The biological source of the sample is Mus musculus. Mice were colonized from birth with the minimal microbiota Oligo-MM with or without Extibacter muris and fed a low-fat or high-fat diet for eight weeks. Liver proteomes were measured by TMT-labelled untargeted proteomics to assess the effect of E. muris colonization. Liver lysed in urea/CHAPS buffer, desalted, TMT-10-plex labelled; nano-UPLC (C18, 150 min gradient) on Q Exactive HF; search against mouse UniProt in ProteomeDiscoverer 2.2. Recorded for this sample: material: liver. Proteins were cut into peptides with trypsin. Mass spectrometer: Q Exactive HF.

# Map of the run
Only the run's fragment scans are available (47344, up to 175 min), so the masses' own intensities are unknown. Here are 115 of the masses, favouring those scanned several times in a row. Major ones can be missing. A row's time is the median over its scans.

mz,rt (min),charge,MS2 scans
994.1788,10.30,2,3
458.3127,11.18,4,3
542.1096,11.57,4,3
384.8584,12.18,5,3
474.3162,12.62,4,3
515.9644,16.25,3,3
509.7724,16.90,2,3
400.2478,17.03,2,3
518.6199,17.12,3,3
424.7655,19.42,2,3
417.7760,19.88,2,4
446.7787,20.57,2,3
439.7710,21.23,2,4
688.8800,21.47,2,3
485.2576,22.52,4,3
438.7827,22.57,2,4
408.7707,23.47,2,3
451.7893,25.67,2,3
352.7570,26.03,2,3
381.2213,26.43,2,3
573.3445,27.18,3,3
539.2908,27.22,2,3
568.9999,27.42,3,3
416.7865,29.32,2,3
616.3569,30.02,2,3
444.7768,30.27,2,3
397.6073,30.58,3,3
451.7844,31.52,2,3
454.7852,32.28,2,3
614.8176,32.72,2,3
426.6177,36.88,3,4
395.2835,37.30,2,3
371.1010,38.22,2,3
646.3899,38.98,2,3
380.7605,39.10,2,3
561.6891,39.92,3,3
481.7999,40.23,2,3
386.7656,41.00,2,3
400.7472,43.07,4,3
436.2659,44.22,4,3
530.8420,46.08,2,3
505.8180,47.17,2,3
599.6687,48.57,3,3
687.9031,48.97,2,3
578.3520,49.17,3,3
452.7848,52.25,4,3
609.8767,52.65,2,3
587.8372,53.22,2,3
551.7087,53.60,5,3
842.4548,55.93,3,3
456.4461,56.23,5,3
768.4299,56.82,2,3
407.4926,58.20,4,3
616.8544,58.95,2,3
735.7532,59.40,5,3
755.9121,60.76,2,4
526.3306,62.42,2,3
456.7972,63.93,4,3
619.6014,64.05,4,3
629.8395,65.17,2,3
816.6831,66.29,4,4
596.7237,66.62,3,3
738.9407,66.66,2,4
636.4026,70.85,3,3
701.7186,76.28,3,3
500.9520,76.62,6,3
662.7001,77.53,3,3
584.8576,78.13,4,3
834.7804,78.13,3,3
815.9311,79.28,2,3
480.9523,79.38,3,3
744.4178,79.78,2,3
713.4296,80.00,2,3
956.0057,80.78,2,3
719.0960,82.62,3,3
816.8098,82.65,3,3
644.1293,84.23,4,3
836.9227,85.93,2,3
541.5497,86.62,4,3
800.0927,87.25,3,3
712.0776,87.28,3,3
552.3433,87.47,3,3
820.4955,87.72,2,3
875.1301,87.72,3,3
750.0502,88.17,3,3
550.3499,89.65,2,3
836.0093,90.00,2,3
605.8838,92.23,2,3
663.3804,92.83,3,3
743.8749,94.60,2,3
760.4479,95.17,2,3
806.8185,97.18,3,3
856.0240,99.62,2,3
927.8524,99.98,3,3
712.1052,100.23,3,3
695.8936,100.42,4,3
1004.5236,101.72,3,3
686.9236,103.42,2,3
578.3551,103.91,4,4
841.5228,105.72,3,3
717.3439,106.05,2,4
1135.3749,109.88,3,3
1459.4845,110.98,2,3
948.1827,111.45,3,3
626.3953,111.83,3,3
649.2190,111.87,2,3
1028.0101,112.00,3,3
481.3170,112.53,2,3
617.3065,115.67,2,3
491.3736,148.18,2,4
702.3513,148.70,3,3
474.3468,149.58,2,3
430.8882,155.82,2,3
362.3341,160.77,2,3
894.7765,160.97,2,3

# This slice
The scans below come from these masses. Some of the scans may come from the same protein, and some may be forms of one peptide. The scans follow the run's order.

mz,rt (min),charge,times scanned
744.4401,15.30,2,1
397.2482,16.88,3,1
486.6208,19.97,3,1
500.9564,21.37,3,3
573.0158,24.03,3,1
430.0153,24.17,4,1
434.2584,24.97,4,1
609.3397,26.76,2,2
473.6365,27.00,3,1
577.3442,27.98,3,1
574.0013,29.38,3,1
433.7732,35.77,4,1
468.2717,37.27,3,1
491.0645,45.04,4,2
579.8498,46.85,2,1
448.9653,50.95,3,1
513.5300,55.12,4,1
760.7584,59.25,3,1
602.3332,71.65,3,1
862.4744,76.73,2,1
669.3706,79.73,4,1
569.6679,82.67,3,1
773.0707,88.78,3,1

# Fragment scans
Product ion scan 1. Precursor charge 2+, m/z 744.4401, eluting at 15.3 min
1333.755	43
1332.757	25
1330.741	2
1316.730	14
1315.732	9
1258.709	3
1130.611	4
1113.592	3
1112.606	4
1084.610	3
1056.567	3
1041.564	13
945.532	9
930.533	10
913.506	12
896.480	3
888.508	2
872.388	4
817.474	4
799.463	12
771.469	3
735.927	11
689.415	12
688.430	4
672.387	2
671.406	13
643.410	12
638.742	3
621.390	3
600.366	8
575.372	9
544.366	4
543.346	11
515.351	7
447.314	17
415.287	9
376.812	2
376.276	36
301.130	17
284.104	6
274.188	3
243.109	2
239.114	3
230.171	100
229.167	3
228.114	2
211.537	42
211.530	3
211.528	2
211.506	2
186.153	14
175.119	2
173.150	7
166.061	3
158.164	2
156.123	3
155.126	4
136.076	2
Possible sequences:
- K(+229.16)GQGAQNQAK(+229.16) (moderate)
- (+229.16)-KGQGAQNQAK(+229.16) (very weak)
These differ only in where the modification sits.
From: Ribosome-binding protein 1 (Rrbp1, Q99PL5)
Assignments, taking the likeliest candidate: y(1) 376.276, y(2) 447.314, y(3) 575.372, y(4) 689.415, y(5) 817.474, y(6) 888.508, y(7) 945.532, y(9) 1130.611, b(2) 415.287, b(3) 543.346, b(4) 600.366, b(5) 671.406, b(6) 799.463, b(7) 913.506, b(8) 1041.564, b(9) 1112.606, y(4)-NH3 672.387, y(8)-NH3 1056.567, y(9)-NH3 1113.592, b(7)-NH3 896.480, a(3) 515.351, a(5) 643.410, a(6) 771.469, a(9) 1084.610, parent-NH3++ 735.927, GQG internal 243.109, cleaved tag 230.171

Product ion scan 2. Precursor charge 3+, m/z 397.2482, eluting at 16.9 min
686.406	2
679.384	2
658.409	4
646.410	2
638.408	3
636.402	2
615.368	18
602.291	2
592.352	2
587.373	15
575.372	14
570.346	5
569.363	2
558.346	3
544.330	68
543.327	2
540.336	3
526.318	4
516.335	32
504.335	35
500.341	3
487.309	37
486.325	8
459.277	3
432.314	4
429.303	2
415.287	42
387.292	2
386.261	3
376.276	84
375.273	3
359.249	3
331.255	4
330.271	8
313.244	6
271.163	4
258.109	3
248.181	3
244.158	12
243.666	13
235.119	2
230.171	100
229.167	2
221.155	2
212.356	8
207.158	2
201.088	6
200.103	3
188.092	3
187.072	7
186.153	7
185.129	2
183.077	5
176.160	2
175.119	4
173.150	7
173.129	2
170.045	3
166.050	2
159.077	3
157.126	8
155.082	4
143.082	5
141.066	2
Possible sequences:
- K(+229.16)GEAAQK(+229.16) (moderate)
From: Ribosome-binding protein 1 (Rrbp1, Q99PL5), if the peptide is right
Assignments: y(1) 376.276, y(2) 504.335, y(3) 575.372, y(4) 646.410, b(2) 415.287, b(3) 544.330, b(4) 615.368, b(5) 686.406, y(1)-NH3 359.249, y(2)-H2O 486.325, y(2)-NH3 487.309, y(2)-NH3++ 244.158, y(3)-NH3 558.346, b(3)-H2O 526.318, a(1) 330.271, a(2) 387.292, a(3) 516.335, a(4) 587.373, a(5) 658.409, AA internal 143.082, GE-CO internal 159.077, EA-H2O internal 183.077, GE internal 187.072, AQ internal 200.103, EA internal 201.088, GEA internal 258.109, cleaved tag 230.171

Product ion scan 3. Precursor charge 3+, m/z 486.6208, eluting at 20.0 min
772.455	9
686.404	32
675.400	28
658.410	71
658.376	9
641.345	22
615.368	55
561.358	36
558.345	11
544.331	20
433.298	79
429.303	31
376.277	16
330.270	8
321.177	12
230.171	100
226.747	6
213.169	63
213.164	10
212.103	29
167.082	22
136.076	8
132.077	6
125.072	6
Possible sequences:
- K(+229.16)AEGAPNQGK(+229.16) (weak)
- (+229.16)-KAEGAPNQGK(+229.16) (very weak)
These differ only in where the modification sits.
From: Ribosome-binding protein 1 (Rrbp1, Q99PL5)
Assignments, taking the likeliest candidate: y(1) 376.277, y(2) 433.298, y(3) 561.358, y(4) 675.400, y(5) 772.455, b(2) 429.303, b(3) 558.345, b(4) 615.368, b(5) 686.404, y(3)-NH3 544.331, y(4)-NH3 658.376, a(1) 330.270, a(5) 658.410, PN internal 212.103, cleaved tag 230.171

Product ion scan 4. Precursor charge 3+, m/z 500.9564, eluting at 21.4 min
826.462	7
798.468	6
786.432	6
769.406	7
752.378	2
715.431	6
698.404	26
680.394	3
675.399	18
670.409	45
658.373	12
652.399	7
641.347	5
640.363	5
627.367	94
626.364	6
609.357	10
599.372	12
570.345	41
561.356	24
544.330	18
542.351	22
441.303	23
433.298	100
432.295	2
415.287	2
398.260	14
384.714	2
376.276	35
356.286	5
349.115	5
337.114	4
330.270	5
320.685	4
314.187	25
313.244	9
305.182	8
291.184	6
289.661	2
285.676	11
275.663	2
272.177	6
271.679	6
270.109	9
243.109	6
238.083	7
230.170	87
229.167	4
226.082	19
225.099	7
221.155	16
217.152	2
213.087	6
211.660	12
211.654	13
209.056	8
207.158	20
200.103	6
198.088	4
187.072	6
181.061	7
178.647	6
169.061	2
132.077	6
Possible sequences:
- K(+229.16)GEGPQNQGK(+229.16) (moderate)
- (+229.16)-KGEGPQNQGK(+229.16) (very weak)
These differ only in where the modification sits.
From: Ribosome-binding protein 1 (Rrbp1, Q99PL5)
Assignments, taking the likeliest candidate: y(1) 376.276, y(2) 433.298, y(2)++ 217.152, y(3) 561.356, y(4) 675.399, b(2) 415.287, b(3) 544.330, b(5) 698.404, b(6) 826.462, y(4)-NH3 658.373, y(5)-NH3 786.432, b(2)-NH3 398.260, b(5)-H2O 680.394, a(1) 330.270, a(5) 670.409, a(6) 798.468, cleaved tag 230.170

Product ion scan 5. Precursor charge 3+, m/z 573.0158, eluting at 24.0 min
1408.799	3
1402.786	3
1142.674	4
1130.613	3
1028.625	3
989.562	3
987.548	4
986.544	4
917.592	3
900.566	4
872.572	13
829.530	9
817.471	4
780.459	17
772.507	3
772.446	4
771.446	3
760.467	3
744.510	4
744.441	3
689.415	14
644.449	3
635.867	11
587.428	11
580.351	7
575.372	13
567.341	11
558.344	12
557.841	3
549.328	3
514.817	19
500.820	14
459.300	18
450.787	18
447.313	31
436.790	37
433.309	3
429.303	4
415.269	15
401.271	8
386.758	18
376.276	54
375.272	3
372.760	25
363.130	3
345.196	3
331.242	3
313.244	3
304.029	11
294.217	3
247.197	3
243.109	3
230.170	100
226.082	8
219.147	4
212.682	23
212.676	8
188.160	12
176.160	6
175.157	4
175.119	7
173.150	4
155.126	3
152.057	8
Possible sequences:
- (+229.16)-K(+229.16)GQGAQNQAK(+229.16) (very strong)
From: Ribosome-binding protein 1 (Rrbp1, Q99PL5)
Assignments: y(1) 376.276, y(2) 447.313, y(3) 575.372, y(4) 689.415, y(5) 817.471, y(9) 1130.613, b(1) 587.428, b(1)++ 294.217, b(2) 644.449, b(3) 772.507, b(3)++ 386.758, b(4) 829.530, b(4)++ 415.269, b(5) 900.566, b(5)++ 450.787, b(6) 1028.625, b(6)++ 514.817, b(7) 1142.674, b(8)++ 635.867, y(2)-H2O 429.303, y(3)-NH3 558.344, a(3) 744.510, a(5) 872.572, parent-NH3+++ 567.341, GQG internal 243.109, cleaved tag 230.170

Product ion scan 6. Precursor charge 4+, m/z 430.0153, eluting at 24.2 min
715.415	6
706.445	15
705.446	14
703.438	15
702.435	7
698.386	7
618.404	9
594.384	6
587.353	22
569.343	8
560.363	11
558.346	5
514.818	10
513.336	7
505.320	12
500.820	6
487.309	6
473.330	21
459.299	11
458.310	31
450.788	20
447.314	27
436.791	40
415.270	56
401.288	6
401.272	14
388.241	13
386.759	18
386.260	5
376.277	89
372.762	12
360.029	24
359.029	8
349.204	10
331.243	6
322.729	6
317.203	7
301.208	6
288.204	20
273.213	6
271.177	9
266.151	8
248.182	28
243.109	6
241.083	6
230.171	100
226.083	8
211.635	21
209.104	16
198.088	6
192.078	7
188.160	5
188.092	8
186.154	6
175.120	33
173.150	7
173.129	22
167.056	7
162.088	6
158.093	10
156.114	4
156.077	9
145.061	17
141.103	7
The same neutral mass as scan 5, at another charge and at about the same time. Shared peaks include scan 5's b(3)++, b(4)++, b(5)++, b(6)++, y(1) and y(2).
Possible sequences:
- (+229.16)-K(+229.16)GQGAQNQAK(+229.16) (very strong)
From: Ribosome-binding protein 1 (Rrbp1, Q99PL5)
Assignments: y(1) 376.277, y(2) 447.314, b(2)++ 322.729, b(3)++ 386.759, b(4)++ 415.270, b(5)++ 450.788, b(6)++ 514.818, y(3)-NH3 558.346, GQG internal 243.109, cleaved tag 230.171

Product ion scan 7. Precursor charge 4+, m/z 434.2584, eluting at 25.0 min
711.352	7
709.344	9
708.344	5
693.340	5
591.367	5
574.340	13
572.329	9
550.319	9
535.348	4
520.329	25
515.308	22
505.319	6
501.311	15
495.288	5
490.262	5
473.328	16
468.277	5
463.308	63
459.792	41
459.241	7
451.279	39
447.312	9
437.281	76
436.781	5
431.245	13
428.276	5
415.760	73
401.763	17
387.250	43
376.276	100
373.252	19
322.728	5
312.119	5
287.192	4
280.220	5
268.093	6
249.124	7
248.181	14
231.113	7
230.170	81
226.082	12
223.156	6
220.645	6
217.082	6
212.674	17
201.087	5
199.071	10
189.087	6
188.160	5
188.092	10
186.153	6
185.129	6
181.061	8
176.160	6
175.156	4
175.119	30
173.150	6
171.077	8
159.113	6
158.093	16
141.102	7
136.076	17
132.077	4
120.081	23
Possible sequences:
- (+229.16)-K(+229.16)GEGAQNQSK(+229.16) (very strong)
From: Ribosome-binding protein 1 (Rrbp1, Q99PL5)
Assignments: y(1) 376.276, y(2) 463.308, y(3) 591.367, b(2)++ 322.728, b(3)++ 387.250, b(4)++ 415.760, b(5)++ 451.279, b(6)++ 515.308, b(7)++ 572.329, y(3)-NH3 574.340, cleaved tag 230.170

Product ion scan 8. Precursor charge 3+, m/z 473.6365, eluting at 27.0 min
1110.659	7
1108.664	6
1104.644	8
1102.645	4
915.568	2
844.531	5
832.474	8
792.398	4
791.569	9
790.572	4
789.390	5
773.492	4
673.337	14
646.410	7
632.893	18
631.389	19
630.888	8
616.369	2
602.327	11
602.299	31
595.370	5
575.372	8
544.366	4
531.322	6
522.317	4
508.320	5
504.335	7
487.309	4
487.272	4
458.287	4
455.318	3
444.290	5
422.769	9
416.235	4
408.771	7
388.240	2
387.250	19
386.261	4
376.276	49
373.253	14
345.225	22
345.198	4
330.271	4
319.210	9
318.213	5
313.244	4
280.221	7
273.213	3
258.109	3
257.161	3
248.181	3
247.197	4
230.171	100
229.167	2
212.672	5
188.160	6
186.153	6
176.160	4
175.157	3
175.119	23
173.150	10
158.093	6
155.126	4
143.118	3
Possible sequences:
- (+229.16)-K(+229.16)GEAAQK(+229.16) (very strong)
From: Ribosome-binding protein 1 (Rrbp1, Q99PL5)
Assignments: y(1) 376.276, y(2) 504.335, y(3) 575.372, y(4) 646.410, y(6) 832.474, b(3) 773.492, b(3)++ 387.250, b(4) 844.531, b(4)++ 422.769, b(5) 915.568, b(5)++ 458.287, b(6)++ 522.317, y(2)-NH3 487.309, GEA internal 258.109, cleaved tag 230.171
Probably mixed in: (+229.16)-DAADAVR, charge 2, m/z 473.76; its peaks: y(1) 175.119, y(3) 345.225, b(2) 416.235, b(3) 487.272, b(4) 602.299, y(6) 602.327, b(5) 673.337

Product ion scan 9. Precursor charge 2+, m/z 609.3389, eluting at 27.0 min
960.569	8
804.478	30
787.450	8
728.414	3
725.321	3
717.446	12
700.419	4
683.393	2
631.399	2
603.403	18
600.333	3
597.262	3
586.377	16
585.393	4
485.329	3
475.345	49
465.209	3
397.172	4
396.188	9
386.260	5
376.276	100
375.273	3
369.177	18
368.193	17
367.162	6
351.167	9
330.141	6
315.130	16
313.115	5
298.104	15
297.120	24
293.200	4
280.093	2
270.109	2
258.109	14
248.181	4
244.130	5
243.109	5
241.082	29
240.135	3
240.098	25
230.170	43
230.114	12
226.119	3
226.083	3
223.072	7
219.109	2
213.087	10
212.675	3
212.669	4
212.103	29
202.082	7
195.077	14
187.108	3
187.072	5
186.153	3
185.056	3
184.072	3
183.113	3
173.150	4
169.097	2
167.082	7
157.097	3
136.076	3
Possible sequences:
- QEGVSNQVK(+229.16) (very strong)
From: Ribosome-binding protein 1 (Rrbp1, Q99PL5)
Assignments: y(1) 376.276, y(2) 475.345, y(3) 603.403, y(4) 717.446, y(5) 804.478, y(7) 960.569, b(2) 258.109, b(3) 315.130, y(3)-H2O 585.393, y(3)-NH3 586.377, y(4)-NH3 700.419, y(5)-NH3 787.450, b(2)-H2O 240.098, b(2)-NH3 241.082, b(3)-H2O 297.120, b(3)-NH3 298.104, b(4)-H2O 396.188, b(4)-NH3 397.172, b(6)-H2O 597.262, b(7)-H2O 725.321, a(2) 230.114, parent-H2O++ 600.333, GV internal 157.097, VS-H2O internal 169.097, SN-H2O internal 184.072, EG internal 187.072, VS internal 187.108, SN internal 202.082, GVS-H2O internal 226.119, NQ internal 243.109, GVS internal 244.130, SNQ internal 330.141, cleaved tag 230.170

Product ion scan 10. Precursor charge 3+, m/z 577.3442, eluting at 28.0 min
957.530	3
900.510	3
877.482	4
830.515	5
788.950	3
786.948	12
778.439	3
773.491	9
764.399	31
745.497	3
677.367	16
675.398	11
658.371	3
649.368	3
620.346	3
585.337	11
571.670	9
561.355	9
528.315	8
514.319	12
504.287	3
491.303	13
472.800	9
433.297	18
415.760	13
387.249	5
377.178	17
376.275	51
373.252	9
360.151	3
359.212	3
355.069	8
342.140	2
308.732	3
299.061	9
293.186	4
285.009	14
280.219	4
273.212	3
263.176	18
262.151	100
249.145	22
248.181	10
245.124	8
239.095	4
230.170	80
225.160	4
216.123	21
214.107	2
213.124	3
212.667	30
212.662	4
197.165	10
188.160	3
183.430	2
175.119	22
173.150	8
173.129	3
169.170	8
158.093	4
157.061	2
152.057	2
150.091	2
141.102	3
Possible sequences:
- (+229.16)-K(+229.16)GEGPQNQGK(+229.16) (very strong)
From: Ribosome-binding protein 1 (Rrbp1, Q99PL5)
Assignments: y(1) 376.275, y(2) 433.297, y(3) 561.355, y(4) 675.398, y(6) 900.510, y(7) 957.530, b(3) 773.491, b(3)++ 387.249, b(4) 830.515, b(4)++ 415.760, b(6)++ 528.315, b(7)++ 585.337, b(8)++ 649.368, y(4)-NH3 658.371, a(3) 745.497, parent-NH3+++ 571.670, cleaved tag 230.170

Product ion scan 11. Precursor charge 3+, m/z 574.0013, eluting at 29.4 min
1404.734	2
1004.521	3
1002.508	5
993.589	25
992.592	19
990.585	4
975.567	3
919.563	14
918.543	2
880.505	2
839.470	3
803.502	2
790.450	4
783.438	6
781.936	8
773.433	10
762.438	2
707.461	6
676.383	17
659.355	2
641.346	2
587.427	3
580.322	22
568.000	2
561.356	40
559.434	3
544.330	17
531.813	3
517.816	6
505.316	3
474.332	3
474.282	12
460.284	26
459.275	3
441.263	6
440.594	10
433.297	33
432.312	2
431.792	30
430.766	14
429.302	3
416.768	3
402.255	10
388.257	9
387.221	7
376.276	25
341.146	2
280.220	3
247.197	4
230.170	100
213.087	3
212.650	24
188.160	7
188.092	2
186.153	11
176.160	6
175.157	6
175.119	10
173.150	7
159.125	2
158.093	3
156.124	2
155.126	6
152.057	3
Possible sequences:
- (+229.16)-K(+229.16)SEGSPN(+0.98)QGK(+229.16) (very strong)
From: Ribosome-binding protein 1 (Rrbp1, Q99PL5)
Assignments: y(1) 376.276, y(2) 433.297, y(3) 561.356, y(4) 676.383, y(5) 773.433, y(5)++ 387.221, b(1) 587.427, b(3) 803.502, b(3)++ 402.255, b(4)++ 430.766, b(5)++ 474.282, b(7)++ 580.322, y(3)-NH3 544.330, y(4)-NH3 659.355, a(1) 559.434, parent-H2O+++ 568.000, PN(+0.98)Q internal 341.146, cleaved tag 230.170

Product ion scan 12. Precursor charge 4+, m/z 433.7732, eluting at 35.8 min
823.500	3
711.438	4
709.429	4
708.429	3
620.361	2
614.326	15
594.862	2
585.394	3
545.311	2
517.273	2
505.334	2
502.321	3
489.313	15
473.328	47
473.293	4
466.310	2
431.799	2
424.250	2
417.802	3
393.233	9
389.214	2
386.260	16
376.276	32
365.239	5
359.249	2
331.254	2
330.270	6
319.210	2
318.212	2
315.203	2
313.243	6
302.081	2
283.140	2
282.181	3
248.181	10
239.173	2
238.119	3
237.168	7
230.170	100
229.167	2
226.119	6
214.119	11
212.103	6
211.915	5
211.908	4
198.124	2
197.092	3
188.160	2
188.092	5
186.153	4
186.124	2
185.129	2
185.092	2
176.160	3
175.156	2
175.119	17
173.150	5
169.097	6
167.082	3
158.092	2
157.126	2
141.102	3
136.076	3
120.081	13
Possible sequences:
- K(+229.16)FK(+229.16)DPNAPK(+229.16) (weak)
- (+229.16)-KFK(+229.16)DPNAPK(+229.16) (weak)
These differ only in where the modification sits.
From: High mobility group protein B1 (Hmgb1, P63158)
Assignments, taking the likeliest candidate: y(1) 376.276, y(2) 473.328, y(2)++ 237.168, b(2) 505.334, b(3)++ 431.799, b(4)++ 489.313, b(6)++ 594.862, y(1)-NH3 359.249, a(1) 330.270, PNA internal 283.140, FK(+229.16)D internal 620.361, F immonium 120.081, cleaved tag 230.170

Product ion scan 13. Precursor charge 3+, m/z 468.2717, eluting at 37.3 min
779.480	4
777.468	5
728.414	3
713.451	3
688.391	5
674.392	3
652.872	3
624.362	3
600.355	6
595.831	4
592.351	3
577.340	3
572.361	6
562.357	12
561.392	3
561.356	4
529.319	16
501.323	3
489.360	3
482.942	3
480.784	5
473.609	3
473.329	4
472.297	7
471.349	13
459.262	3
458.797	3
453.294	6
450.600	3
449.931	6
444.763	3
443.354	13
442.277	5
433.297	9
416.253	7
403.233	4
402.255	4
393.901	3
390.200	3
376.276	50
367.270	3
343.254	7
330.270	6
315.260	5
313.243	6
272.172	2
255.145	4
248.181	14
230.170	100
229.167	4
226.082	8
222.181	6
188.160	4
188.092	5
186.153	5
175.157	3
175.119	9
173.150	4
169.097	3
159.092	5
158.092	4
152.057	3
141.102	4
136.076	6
Possible sequences:
- (+229.16)-IEGAQNQGK(+229.16) (very strong)
From: Ribosome-binding protein 1 (Rrbp1, Q99PL5)
Assignments: y(1) 376.276, y(2) 433.297, y(3) 561.356, b(1) 343.254, b(2) 472.297, b(3) 529.319, b(4) 600.355, b(5) 728.414, a(1) 315.260, a(3) 501.323, a(4) 572.361, cleaved tag 230.170

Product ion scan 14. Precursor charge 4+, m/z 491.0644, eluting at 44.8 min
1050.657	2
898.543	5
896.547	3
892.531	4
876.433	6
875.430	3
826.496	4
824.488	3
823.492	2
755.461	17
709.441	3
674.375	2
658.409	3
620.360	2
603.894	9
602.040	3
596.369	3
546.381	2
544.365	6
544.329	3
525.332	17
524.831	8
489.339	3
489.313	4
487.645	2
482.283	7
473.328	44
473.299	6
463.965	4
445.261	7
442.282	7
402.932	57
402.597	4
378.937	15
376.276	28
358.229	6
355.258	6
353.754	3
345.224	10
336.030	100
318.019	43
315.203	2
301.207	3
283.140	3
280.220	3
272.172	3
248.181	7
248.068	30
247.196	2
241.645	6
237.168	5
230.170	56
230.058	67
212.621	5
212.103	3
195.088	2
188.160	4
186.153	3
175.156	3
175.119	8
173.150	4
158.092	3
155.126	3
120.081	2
Possible sequences:
- (+229.16)-K(+229.16)FK(+229.16)DPNAPK(+229.16) (very strong)
From: High mobility group protein B1 (Hmgb1, P63158)
Assignments: y(1) 376.276, y(2) 473.328, y(2)++ 237.168, y(3) 544.365, y(4) 658.409, y(5) 755.461, b(3)++ 546.381, b(4)++ 603.894, b(4)+++ 402.932, b(6)++ 709.441, b(6)+++ 473.299, PNA internal 283.140, FK(+229.16)D internal 620.360, F immonium 120.081, cleaved tag 230.170
Probably mixed in: (+229.16)-QSVESDIHGLR, charge 3, m/z 490.60; its peaks: y(1) 175.119, y(3) 345.224, b(2) 445.261, y(4) 482.283, b(3) 544.329, b(6) 875.430

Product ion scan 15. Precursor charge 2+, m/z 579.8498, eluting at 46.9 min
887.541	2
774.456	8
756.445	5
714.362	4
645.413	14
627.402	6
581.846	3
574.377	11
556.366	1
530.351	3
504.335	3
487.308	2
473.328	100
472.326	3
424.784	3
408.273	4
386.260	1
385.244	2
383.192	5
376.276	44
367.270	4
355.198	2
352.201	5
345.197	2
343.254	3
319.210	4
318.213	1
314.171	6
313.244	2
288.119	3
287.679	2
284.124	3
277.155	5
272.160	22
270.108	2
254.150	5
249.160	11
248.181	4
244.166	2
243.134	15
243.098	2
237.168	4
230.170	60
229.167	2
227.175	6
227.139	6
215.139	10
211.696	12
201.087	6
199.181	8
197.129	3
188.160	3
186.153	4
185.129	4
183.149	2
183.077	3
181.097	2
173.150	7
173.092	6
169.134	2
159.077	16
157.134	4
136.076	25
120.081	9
Possible sequences:
- SAILEATPK(+229.16) (very strong)
From: Ribosome-binding protein 1 (Rrbp1, Q99PL5)
Assignments: y(1) 376.276, y(2) 473.328, y(3) 574.377, y(4) 645.413, y(5) 774.456, y(6) 887.541, b(2) 159.077, b(3) 272.160, b(4) 385.244, y(3)-H2O 556.366, y(4)-H2O 627.402, y(5)-H2O 756.445, b(3)-H2O 254.150, a(3) 244.166, AI-CO internal 157.134, AT internal 173.092, EA-H2O internal 183.077, AI internal 185.129, IL-CO internal 199.181, EA internal 201.087, LE-CO internal 215.139, IL internal 227.175, LE internal 243.134, LEA internal 314.171, cleaved tag 230.170

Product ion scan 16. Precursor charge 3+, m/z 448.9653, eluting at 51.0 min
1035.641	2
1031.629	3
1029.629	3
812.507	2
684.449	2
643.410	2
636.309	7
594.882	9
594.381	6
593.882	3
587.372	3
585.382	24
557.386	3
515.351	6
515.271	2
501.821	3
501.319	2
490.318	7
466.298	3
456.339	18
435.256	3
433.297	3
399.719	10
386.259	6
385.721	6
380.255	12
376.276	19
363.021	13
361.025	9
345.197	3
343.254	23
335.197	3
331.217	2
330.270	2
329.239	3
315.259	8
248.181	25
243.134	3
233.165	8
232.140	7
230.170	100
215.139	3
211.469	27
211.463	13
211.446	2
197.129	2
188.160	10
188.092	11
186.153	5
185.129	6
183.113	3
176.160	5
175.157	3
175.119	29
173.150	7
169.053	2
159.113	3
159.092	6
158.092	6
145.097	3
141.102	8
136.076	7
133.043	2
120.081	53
Possible sequences:
- (+229.16)-LLEVQK(+229.16)R picked at isotope +1 (very strong)
From: Argininosuccinate lyase (Asl, Q91YI0)
Assignments: y(1) 175.119, y(4)++ 380.255, y(6)++ 501.319, b(1) 343.254, b(2) 456.339, b(3) 585.382, b(4) 684.449, b(5) 812.507, y(1)-NH3 158.092, y(2)-NH3 515.351, y(3)-NH3 643.410, a(1) 315.259, a(3) 557.386, cleaved tag 230.170, y(6)++ isotope 501.821

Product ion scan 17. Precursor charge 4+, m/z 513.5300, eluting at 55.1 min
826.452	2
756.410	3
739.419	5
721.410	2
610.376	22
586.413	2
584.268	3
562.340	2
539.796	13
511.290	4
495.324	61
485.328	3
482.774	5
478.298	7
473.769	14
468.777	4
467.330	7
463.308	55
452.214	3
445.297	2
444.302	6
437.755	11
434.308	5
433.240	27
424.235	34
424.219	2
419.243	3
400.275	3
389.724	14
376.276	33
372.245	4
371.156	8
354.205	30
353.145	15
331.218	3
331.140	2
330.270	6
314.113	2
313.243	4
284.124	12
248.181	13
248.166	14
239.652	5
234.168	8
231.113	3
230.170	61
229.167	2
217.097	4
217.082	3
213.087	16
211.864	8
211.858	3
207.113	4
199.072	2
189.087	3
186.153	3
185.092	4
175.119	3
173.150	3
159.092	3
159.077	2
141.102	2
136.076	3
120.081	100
Possible sequences:
- (+229.16)-KHPDASVNFSEFSK(+229.16) (weak)
- K(+229.16)HPDASVNFSEFSK(+229.16) (weak)
These differ only in where the modification sits.
From: High mobility group protein B1 (Hmgb1, P63158)
Assignments, taking the likeliest candidate: y(1) 376.276, y(2) 463.308, y(3) 610.376, y(4) 739.419, y(5) 826.452, b(2) 495.324, b(2)++ 248.166, b(4)++ 354.205, b(5)++ 389.724, b(6)++ 433.240, b(7)++ 482.774, b(8)++ 539.796, y(2)-H2O 445.297, y(4)-H2O 721.410, b(2)-NH3 478.298, b(2)-NH3++ 239.652, b(6)-H2O++ 424.235, b(7)-H2O++ 473.769, a(1) 330.270, a(2) 467.330, AS internal 159.077, PD-CO internal 185.092, SE-CO internal 189.087, SE-H2O internal 199.072, PD internal 213.087, SE internal 217.082, PDA internal 284.124, PDAS internal 371.156, PDASVN internal 584.268, F immonium 120.081, cleaved tag 230.170

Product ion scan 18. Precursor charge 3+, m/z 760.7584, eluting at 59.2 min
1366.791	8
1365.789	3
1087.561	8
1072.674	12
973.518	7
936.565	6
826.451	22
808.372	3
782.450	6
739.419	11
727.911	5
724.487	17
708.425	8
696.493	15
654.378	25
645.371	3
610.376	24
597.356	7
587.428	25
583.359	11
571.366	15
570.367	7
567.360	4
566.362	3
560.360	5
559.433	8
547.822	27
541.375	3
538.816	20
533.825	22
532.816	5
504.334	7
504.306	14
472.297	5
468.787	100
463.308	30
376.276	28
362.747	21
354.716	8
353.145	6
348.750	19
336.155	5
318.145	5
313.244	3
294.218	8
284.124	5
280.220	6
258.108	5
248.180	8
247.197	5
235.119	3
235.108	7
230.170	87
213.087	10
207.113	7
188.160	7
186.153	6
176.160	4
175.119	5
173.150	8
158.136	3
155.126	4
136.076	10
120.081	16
Possible sequences:
- (+229.16)-K(+229.16)HPDASVNFSEFSK(+229.16) (very strong)
From: High mobility group protein B1 (Hmgb1, P63158)
Assignments: y(1) 376.276, y(2) 463.308, y(3) 610.376, y(4) 739.419, y(5) 826.451, y(6) 973.518, y(7) 1087.561, b(1) 587.428, b(1)++ 294.218, b(2) 724.487, b(2)++ 362.747, b(4) 936.565, b(4)++ 468.787, b(5)++ 504.306, b(6)++ 547.822, b(7)++ 597.356, b(8)++ 654.378, b(9)++ 727.911, b(6)-H2O++ 538.816, b(8)-H2O++ 645.371, a(1) 559.433, a(2) 696.493, FS-CO internal 207.113, PD internal 213.087, FS internal 235.108, HP internal 235.119, PDA internal 284.124, F immonium 120.081, cleaved tag 230.170

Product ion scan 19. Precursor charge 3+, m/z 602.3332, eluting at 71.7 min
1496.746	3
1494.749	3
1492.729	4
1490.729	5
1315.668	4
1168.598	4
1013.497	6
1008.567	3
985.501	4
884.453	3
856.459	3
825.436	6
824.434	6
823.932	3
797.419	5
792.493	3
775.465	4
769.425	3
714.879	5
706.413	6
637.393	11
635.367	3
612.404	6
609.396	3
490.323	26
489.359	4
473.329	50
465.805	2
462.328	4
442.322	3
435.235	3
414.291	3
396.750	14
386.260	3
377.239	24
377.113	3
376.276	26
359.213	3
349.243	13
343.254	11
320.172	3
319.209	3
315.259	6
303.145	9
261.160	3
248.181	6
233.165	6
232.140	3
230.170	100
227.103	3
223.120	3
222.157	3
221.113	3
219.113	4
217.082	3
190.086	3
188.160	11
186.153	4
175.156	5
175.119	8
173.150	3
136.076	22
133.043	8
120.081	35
Possible sequences:
- (+229.16)-FLFC(+57.02)SEYRPK(+229.16) (very strong)
From: High mobility group protein B1 (Hmgb1, P63158)
Assignments: y(1) 376.276, y(2) 473.329, y(4) 792.493, y(4)++ 396.750, y(6) 1008.567, y(7) 1168.598, y(8) 1315.668, y(9)++ 714.879, b(1) 377.239, b(2) 490.323, b(3) 637.393, b(4) 797.419, b(5) 884.453, b(6) 1013.497, y(3)-NH3 612.404, y(4)-NH3 775.465, a(1) 349.243, a(2) 462.328, a(3) 609.396, a(4) 769.425, a(5) 856.459, a(6) 985.501, SE internal 217.082, LF-CO internal 233.165, LF internal 261.160, YR internal 320.172, C(+57.02)SE internal 377.113, F immonium 120.081, C(cam) immonium 133.043, Y immonium 136.076, cleaved tag 230.170

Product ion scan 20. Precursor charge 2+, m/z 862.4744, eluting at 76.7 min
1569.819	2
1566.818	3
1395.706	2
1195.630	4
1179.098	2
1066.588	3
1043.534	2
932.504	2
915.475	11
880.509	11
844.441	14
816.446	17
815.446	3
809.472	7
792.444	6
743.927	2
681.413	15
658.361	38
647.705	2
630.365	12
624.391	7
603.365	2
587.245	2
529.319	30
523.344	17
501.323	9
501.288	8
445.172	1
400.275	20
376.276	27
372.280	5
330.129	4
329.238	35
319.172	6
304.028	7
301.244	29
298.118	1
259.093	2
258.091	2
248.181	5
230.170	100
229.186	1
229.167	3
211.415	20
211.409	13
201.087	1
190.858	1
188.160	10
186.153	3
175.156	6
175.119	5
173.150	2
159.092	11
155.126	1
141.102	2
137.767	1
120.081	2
Possible sequences:
- (+229.16)-VAEEWAQGTFK(+229.16) (very strong)
From: Argininosuccinate lyase (Asl, Q91YI0)
Assignments: y(1) 376.276, y(2) 523.344, y(3) 624.391, y(4) 681.413, y(5) 809.472, y(6) 880.509, y(7) 1066.588, y(8) 1195.630, y(10) 1395.706, b(1) 329.238, b(2) 400.275, b(3) 529.319, b(4) 658.361, b(5) 844.441, b(6) 915.475, b(7) 1043.534, y(5)-NH3 792.444, a(1) 301.244, a(2) 372.280, a(3) 501.323, a(4) 630.365, a(5) 816.446, AE internal 201.087, EE internal 259.093, AEE internal 330.129, EEW internal 445.172, F immonium 120.081, W immonium 159.092, cleaved tag 230.170

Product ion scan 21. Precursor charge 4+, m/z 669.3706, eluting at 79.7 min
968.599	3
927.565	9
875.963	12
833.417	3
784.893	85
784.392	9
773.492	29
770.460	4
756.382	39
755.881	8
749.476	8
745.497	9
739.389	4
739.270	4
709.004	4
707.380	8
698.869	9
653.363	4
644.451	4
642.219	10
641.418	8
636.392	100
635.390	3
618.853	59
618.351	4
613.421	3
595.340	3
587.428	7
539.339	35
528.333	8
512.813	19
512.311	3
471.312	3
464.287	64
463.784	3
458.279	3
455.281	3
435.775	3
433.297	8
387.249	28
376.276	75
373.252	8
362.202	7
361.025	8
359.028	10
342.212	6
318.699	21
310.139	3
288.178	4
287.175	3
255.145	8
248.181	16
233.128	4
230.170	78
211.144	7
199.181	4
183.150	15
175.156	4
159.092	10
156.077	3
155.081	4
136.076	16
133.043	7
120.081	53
Possible sequences:
- (+229.16)-K(+229.16)GEPGPPDC(+57.02)DGPLFLPYK(+229.16) (very strong)
From: Ribosome-binding protein 1 (Rrbp1, Q99PL5)
Assignments: y(1) 376.276, y(2) 539.339, y(3) 636.392, y(3)++ 318.699, y(4) 749.476, b(1) 587.428, b(2) 644.451, b(3) 773.492, b(3)++ 387.249, b(4)++ 435.775, b(5) 927.565, b(5)++ 464.287, b(6)++ 512.813, b(8)++ 618.853, b(9)++ 698.869, b(10)++ 756.382, b(11)++ 784.893, b(12)++ 833.417, b(5)-H2O++ 455.281, a(3) 745.497, PG internal 155.081, PL-CO internal 183.150, PL internal 211.144, PPD internal 310.139, PPDC(+57.02)DG internal 642.219, F immonium 120.081, C(cam) immonium 133.043, Y immonium 136.076, cleaved tag 230.170

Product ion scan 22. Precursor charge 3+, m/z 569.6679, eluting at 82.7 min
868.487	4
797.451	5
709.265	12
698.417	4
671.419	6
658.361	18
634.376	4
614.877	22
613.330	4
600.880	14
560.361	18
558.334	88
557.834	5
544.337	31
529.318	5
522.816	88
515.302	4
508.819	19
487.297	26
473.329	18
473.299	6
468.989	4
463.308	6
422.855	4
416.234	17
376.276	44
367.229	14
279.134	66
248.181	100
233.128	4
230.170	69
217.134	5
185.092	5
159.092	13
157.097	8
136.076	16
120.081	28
Possible sequences: unidentified

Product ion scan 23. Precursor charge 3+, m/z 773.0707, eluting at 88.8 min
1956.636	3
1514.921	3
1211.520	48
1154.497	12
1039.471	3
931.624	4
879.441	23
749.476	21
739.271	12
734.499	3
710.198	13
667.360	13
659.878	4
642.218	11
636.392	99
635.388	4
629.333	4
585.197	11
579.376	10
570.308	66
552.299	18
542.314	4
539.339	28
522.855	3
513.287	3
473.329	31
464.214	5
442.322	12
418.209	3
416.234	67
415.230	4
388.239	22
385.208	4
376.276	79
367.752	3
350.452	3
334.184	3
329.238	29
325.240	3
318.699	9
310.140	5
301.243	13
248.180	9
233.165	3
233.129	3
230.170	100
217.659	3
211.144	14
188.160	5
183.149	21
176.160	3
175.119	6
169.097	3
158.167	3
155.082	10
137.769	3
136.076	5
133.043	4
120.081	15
Against scan 21, this peptide measures about 357.26 Da lighter. Recurring here: that scan's y(1), y(2), y(3), y(3)++ and y(4). Moved by the same mass: that scan's b(3) to 416.234 (b(2) here), b(5) to 570.308 (b(4) here).
Possible sequences:
- (+229.16)-GEPGPPDC(+57.02)DGPLFLPYK(+229.16) (very strong)
From: Ribosome-binding protein 1 (Rrbp1, Q99PL5)
Assignments: y(1) 376.276, y(2) 539.339, y(3) 636.392, y(3)++ 318.699, y(4) 749.476, b(2) 416.234, b(3) 513.287, b(4) 570.308, b(5) 667.360, b(7) 879.441, b(8) 1039.471, b(9) 1154.497, b(10) 1211.520, b(4)-H2O 552.299, a(2) 388.239, a(4) 542.314, PG internal 155.082, PL-CO internal 183.149, PL internal 211.144, PPD internal 310.140, PGPPD internal 464.214, PPDC(+57.02)D internal 585.197, PPDC(+57.02)DG internal 642.218, F immonium 120.081, C(cam) immonium 133.043, Y immonium 136.076, cleaved tag 230.170

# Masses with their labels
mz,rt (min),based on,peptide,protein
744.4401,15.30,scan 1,K(+229.16)GQGAQNQAK(+229.16) (site uncertain),Rrbp1
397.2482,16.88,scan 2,K(+229.16)GEAAQK(+229.16) (uncertain),"Rrbp1, if the peptide is right"
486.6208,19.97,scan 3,K(+229.16)AEGAPNQGK(+229.16) (site uncertain),Rrbp1
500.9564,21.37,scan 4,K(+229.16)GEGPQNQGK(+229.16) (site uncertain),Rrbp1
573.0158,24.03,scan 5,(+229.16)-K(+229.16)GQGAQNQAK(+229.16),Rrbp1
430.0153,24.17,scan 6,(+229.16)-K(+229.16)GQGAQNQAK(+229.16),Rrbp1
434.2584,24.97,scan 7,(+229.16)-K(+229.16)GEGAQNQSK(+229.16),Rrbp1
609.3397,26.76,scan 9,QEGVSNQVK(+229.16),Rrbp1
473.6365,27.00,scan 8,(+229.16)-K(+229.16)GEAAQK(+229.16),Rrbp1
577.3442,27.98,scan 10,(+229.16)-K(+229.16)GEGPQNQGK(+229.16),Rrbp1
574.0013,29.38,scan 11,(+229.16)-K(+229.16)SEGSPN(+0.98)QGK(+229.16),Rrbp1
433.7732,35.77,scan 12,K(+229.16)FK(+229.16)DPNAPK(+229.16) (site uncertain),Hmgb1
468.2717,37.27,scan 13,(+229.16)-IEGAQNQGK(+229.16),Rrbp1
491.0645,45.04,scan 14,(+229.16)-K(+229.16)FK(+229.16)DPNAPK(+229.16),Hmgb1
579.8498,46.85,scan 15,SAILEATPK(+229.16),Rrbp1
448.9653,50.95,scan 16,(+229.16)-LLEVQK(+229.16)R picked at isotope +1,Asl
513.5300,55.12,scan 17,(+229.16)-KHPDASVNFSEFSK(+229.16) (site uncertain),Hmgb1
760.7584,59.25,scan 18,(+229.16)-K(+229.16)HPDASVNFSEFSK(+229.16),Hmgb1
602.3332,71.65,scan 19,(+229.16)-FLFC(+57.02)SEYRPK(+229.16),Hmgb1
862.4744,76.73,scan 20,(+229.16)-VAEEWAQGTFK(+229.16),Asl
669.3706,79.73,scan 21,(+229.16)-K(+229.16)GEPGPPDC(+57.02)DGPLFLPYK(+229.16),Rrbp1
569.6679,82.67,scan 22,not assigned,-
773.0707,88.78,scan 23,(+229.16)-GEPGPPDC(+57.02)DGPLFLPYK(+229.16),Rrbp1

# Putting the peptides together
- Scans 1, 3, 4, 5, 6, 7, 8, 9, 10, 11, 13, 15, 21 and 23: 11 peptides of Ribosome-binding protein 1 (Rrbp1, Q99PL5). These scans cover residues 167-175, 200-209, 320-329, 411-427, 432-440, 753-781 and 837-854 of its 1605 residues. Scan 2 may belong here too.
- Scans 12, 14, 17, 18 and 19: 3 peptides of High mobility group protein B1 (Hmgb1, P63158). These scans cover residues 30-43, 88-96 and 103-112 of its 215 residues.
- Scans 16 and 20: 2 peptides of Argininosuccinate lyase (Asl, Q91YI0). These scans cover residues 70-80 and 187-193 of its 464 residues.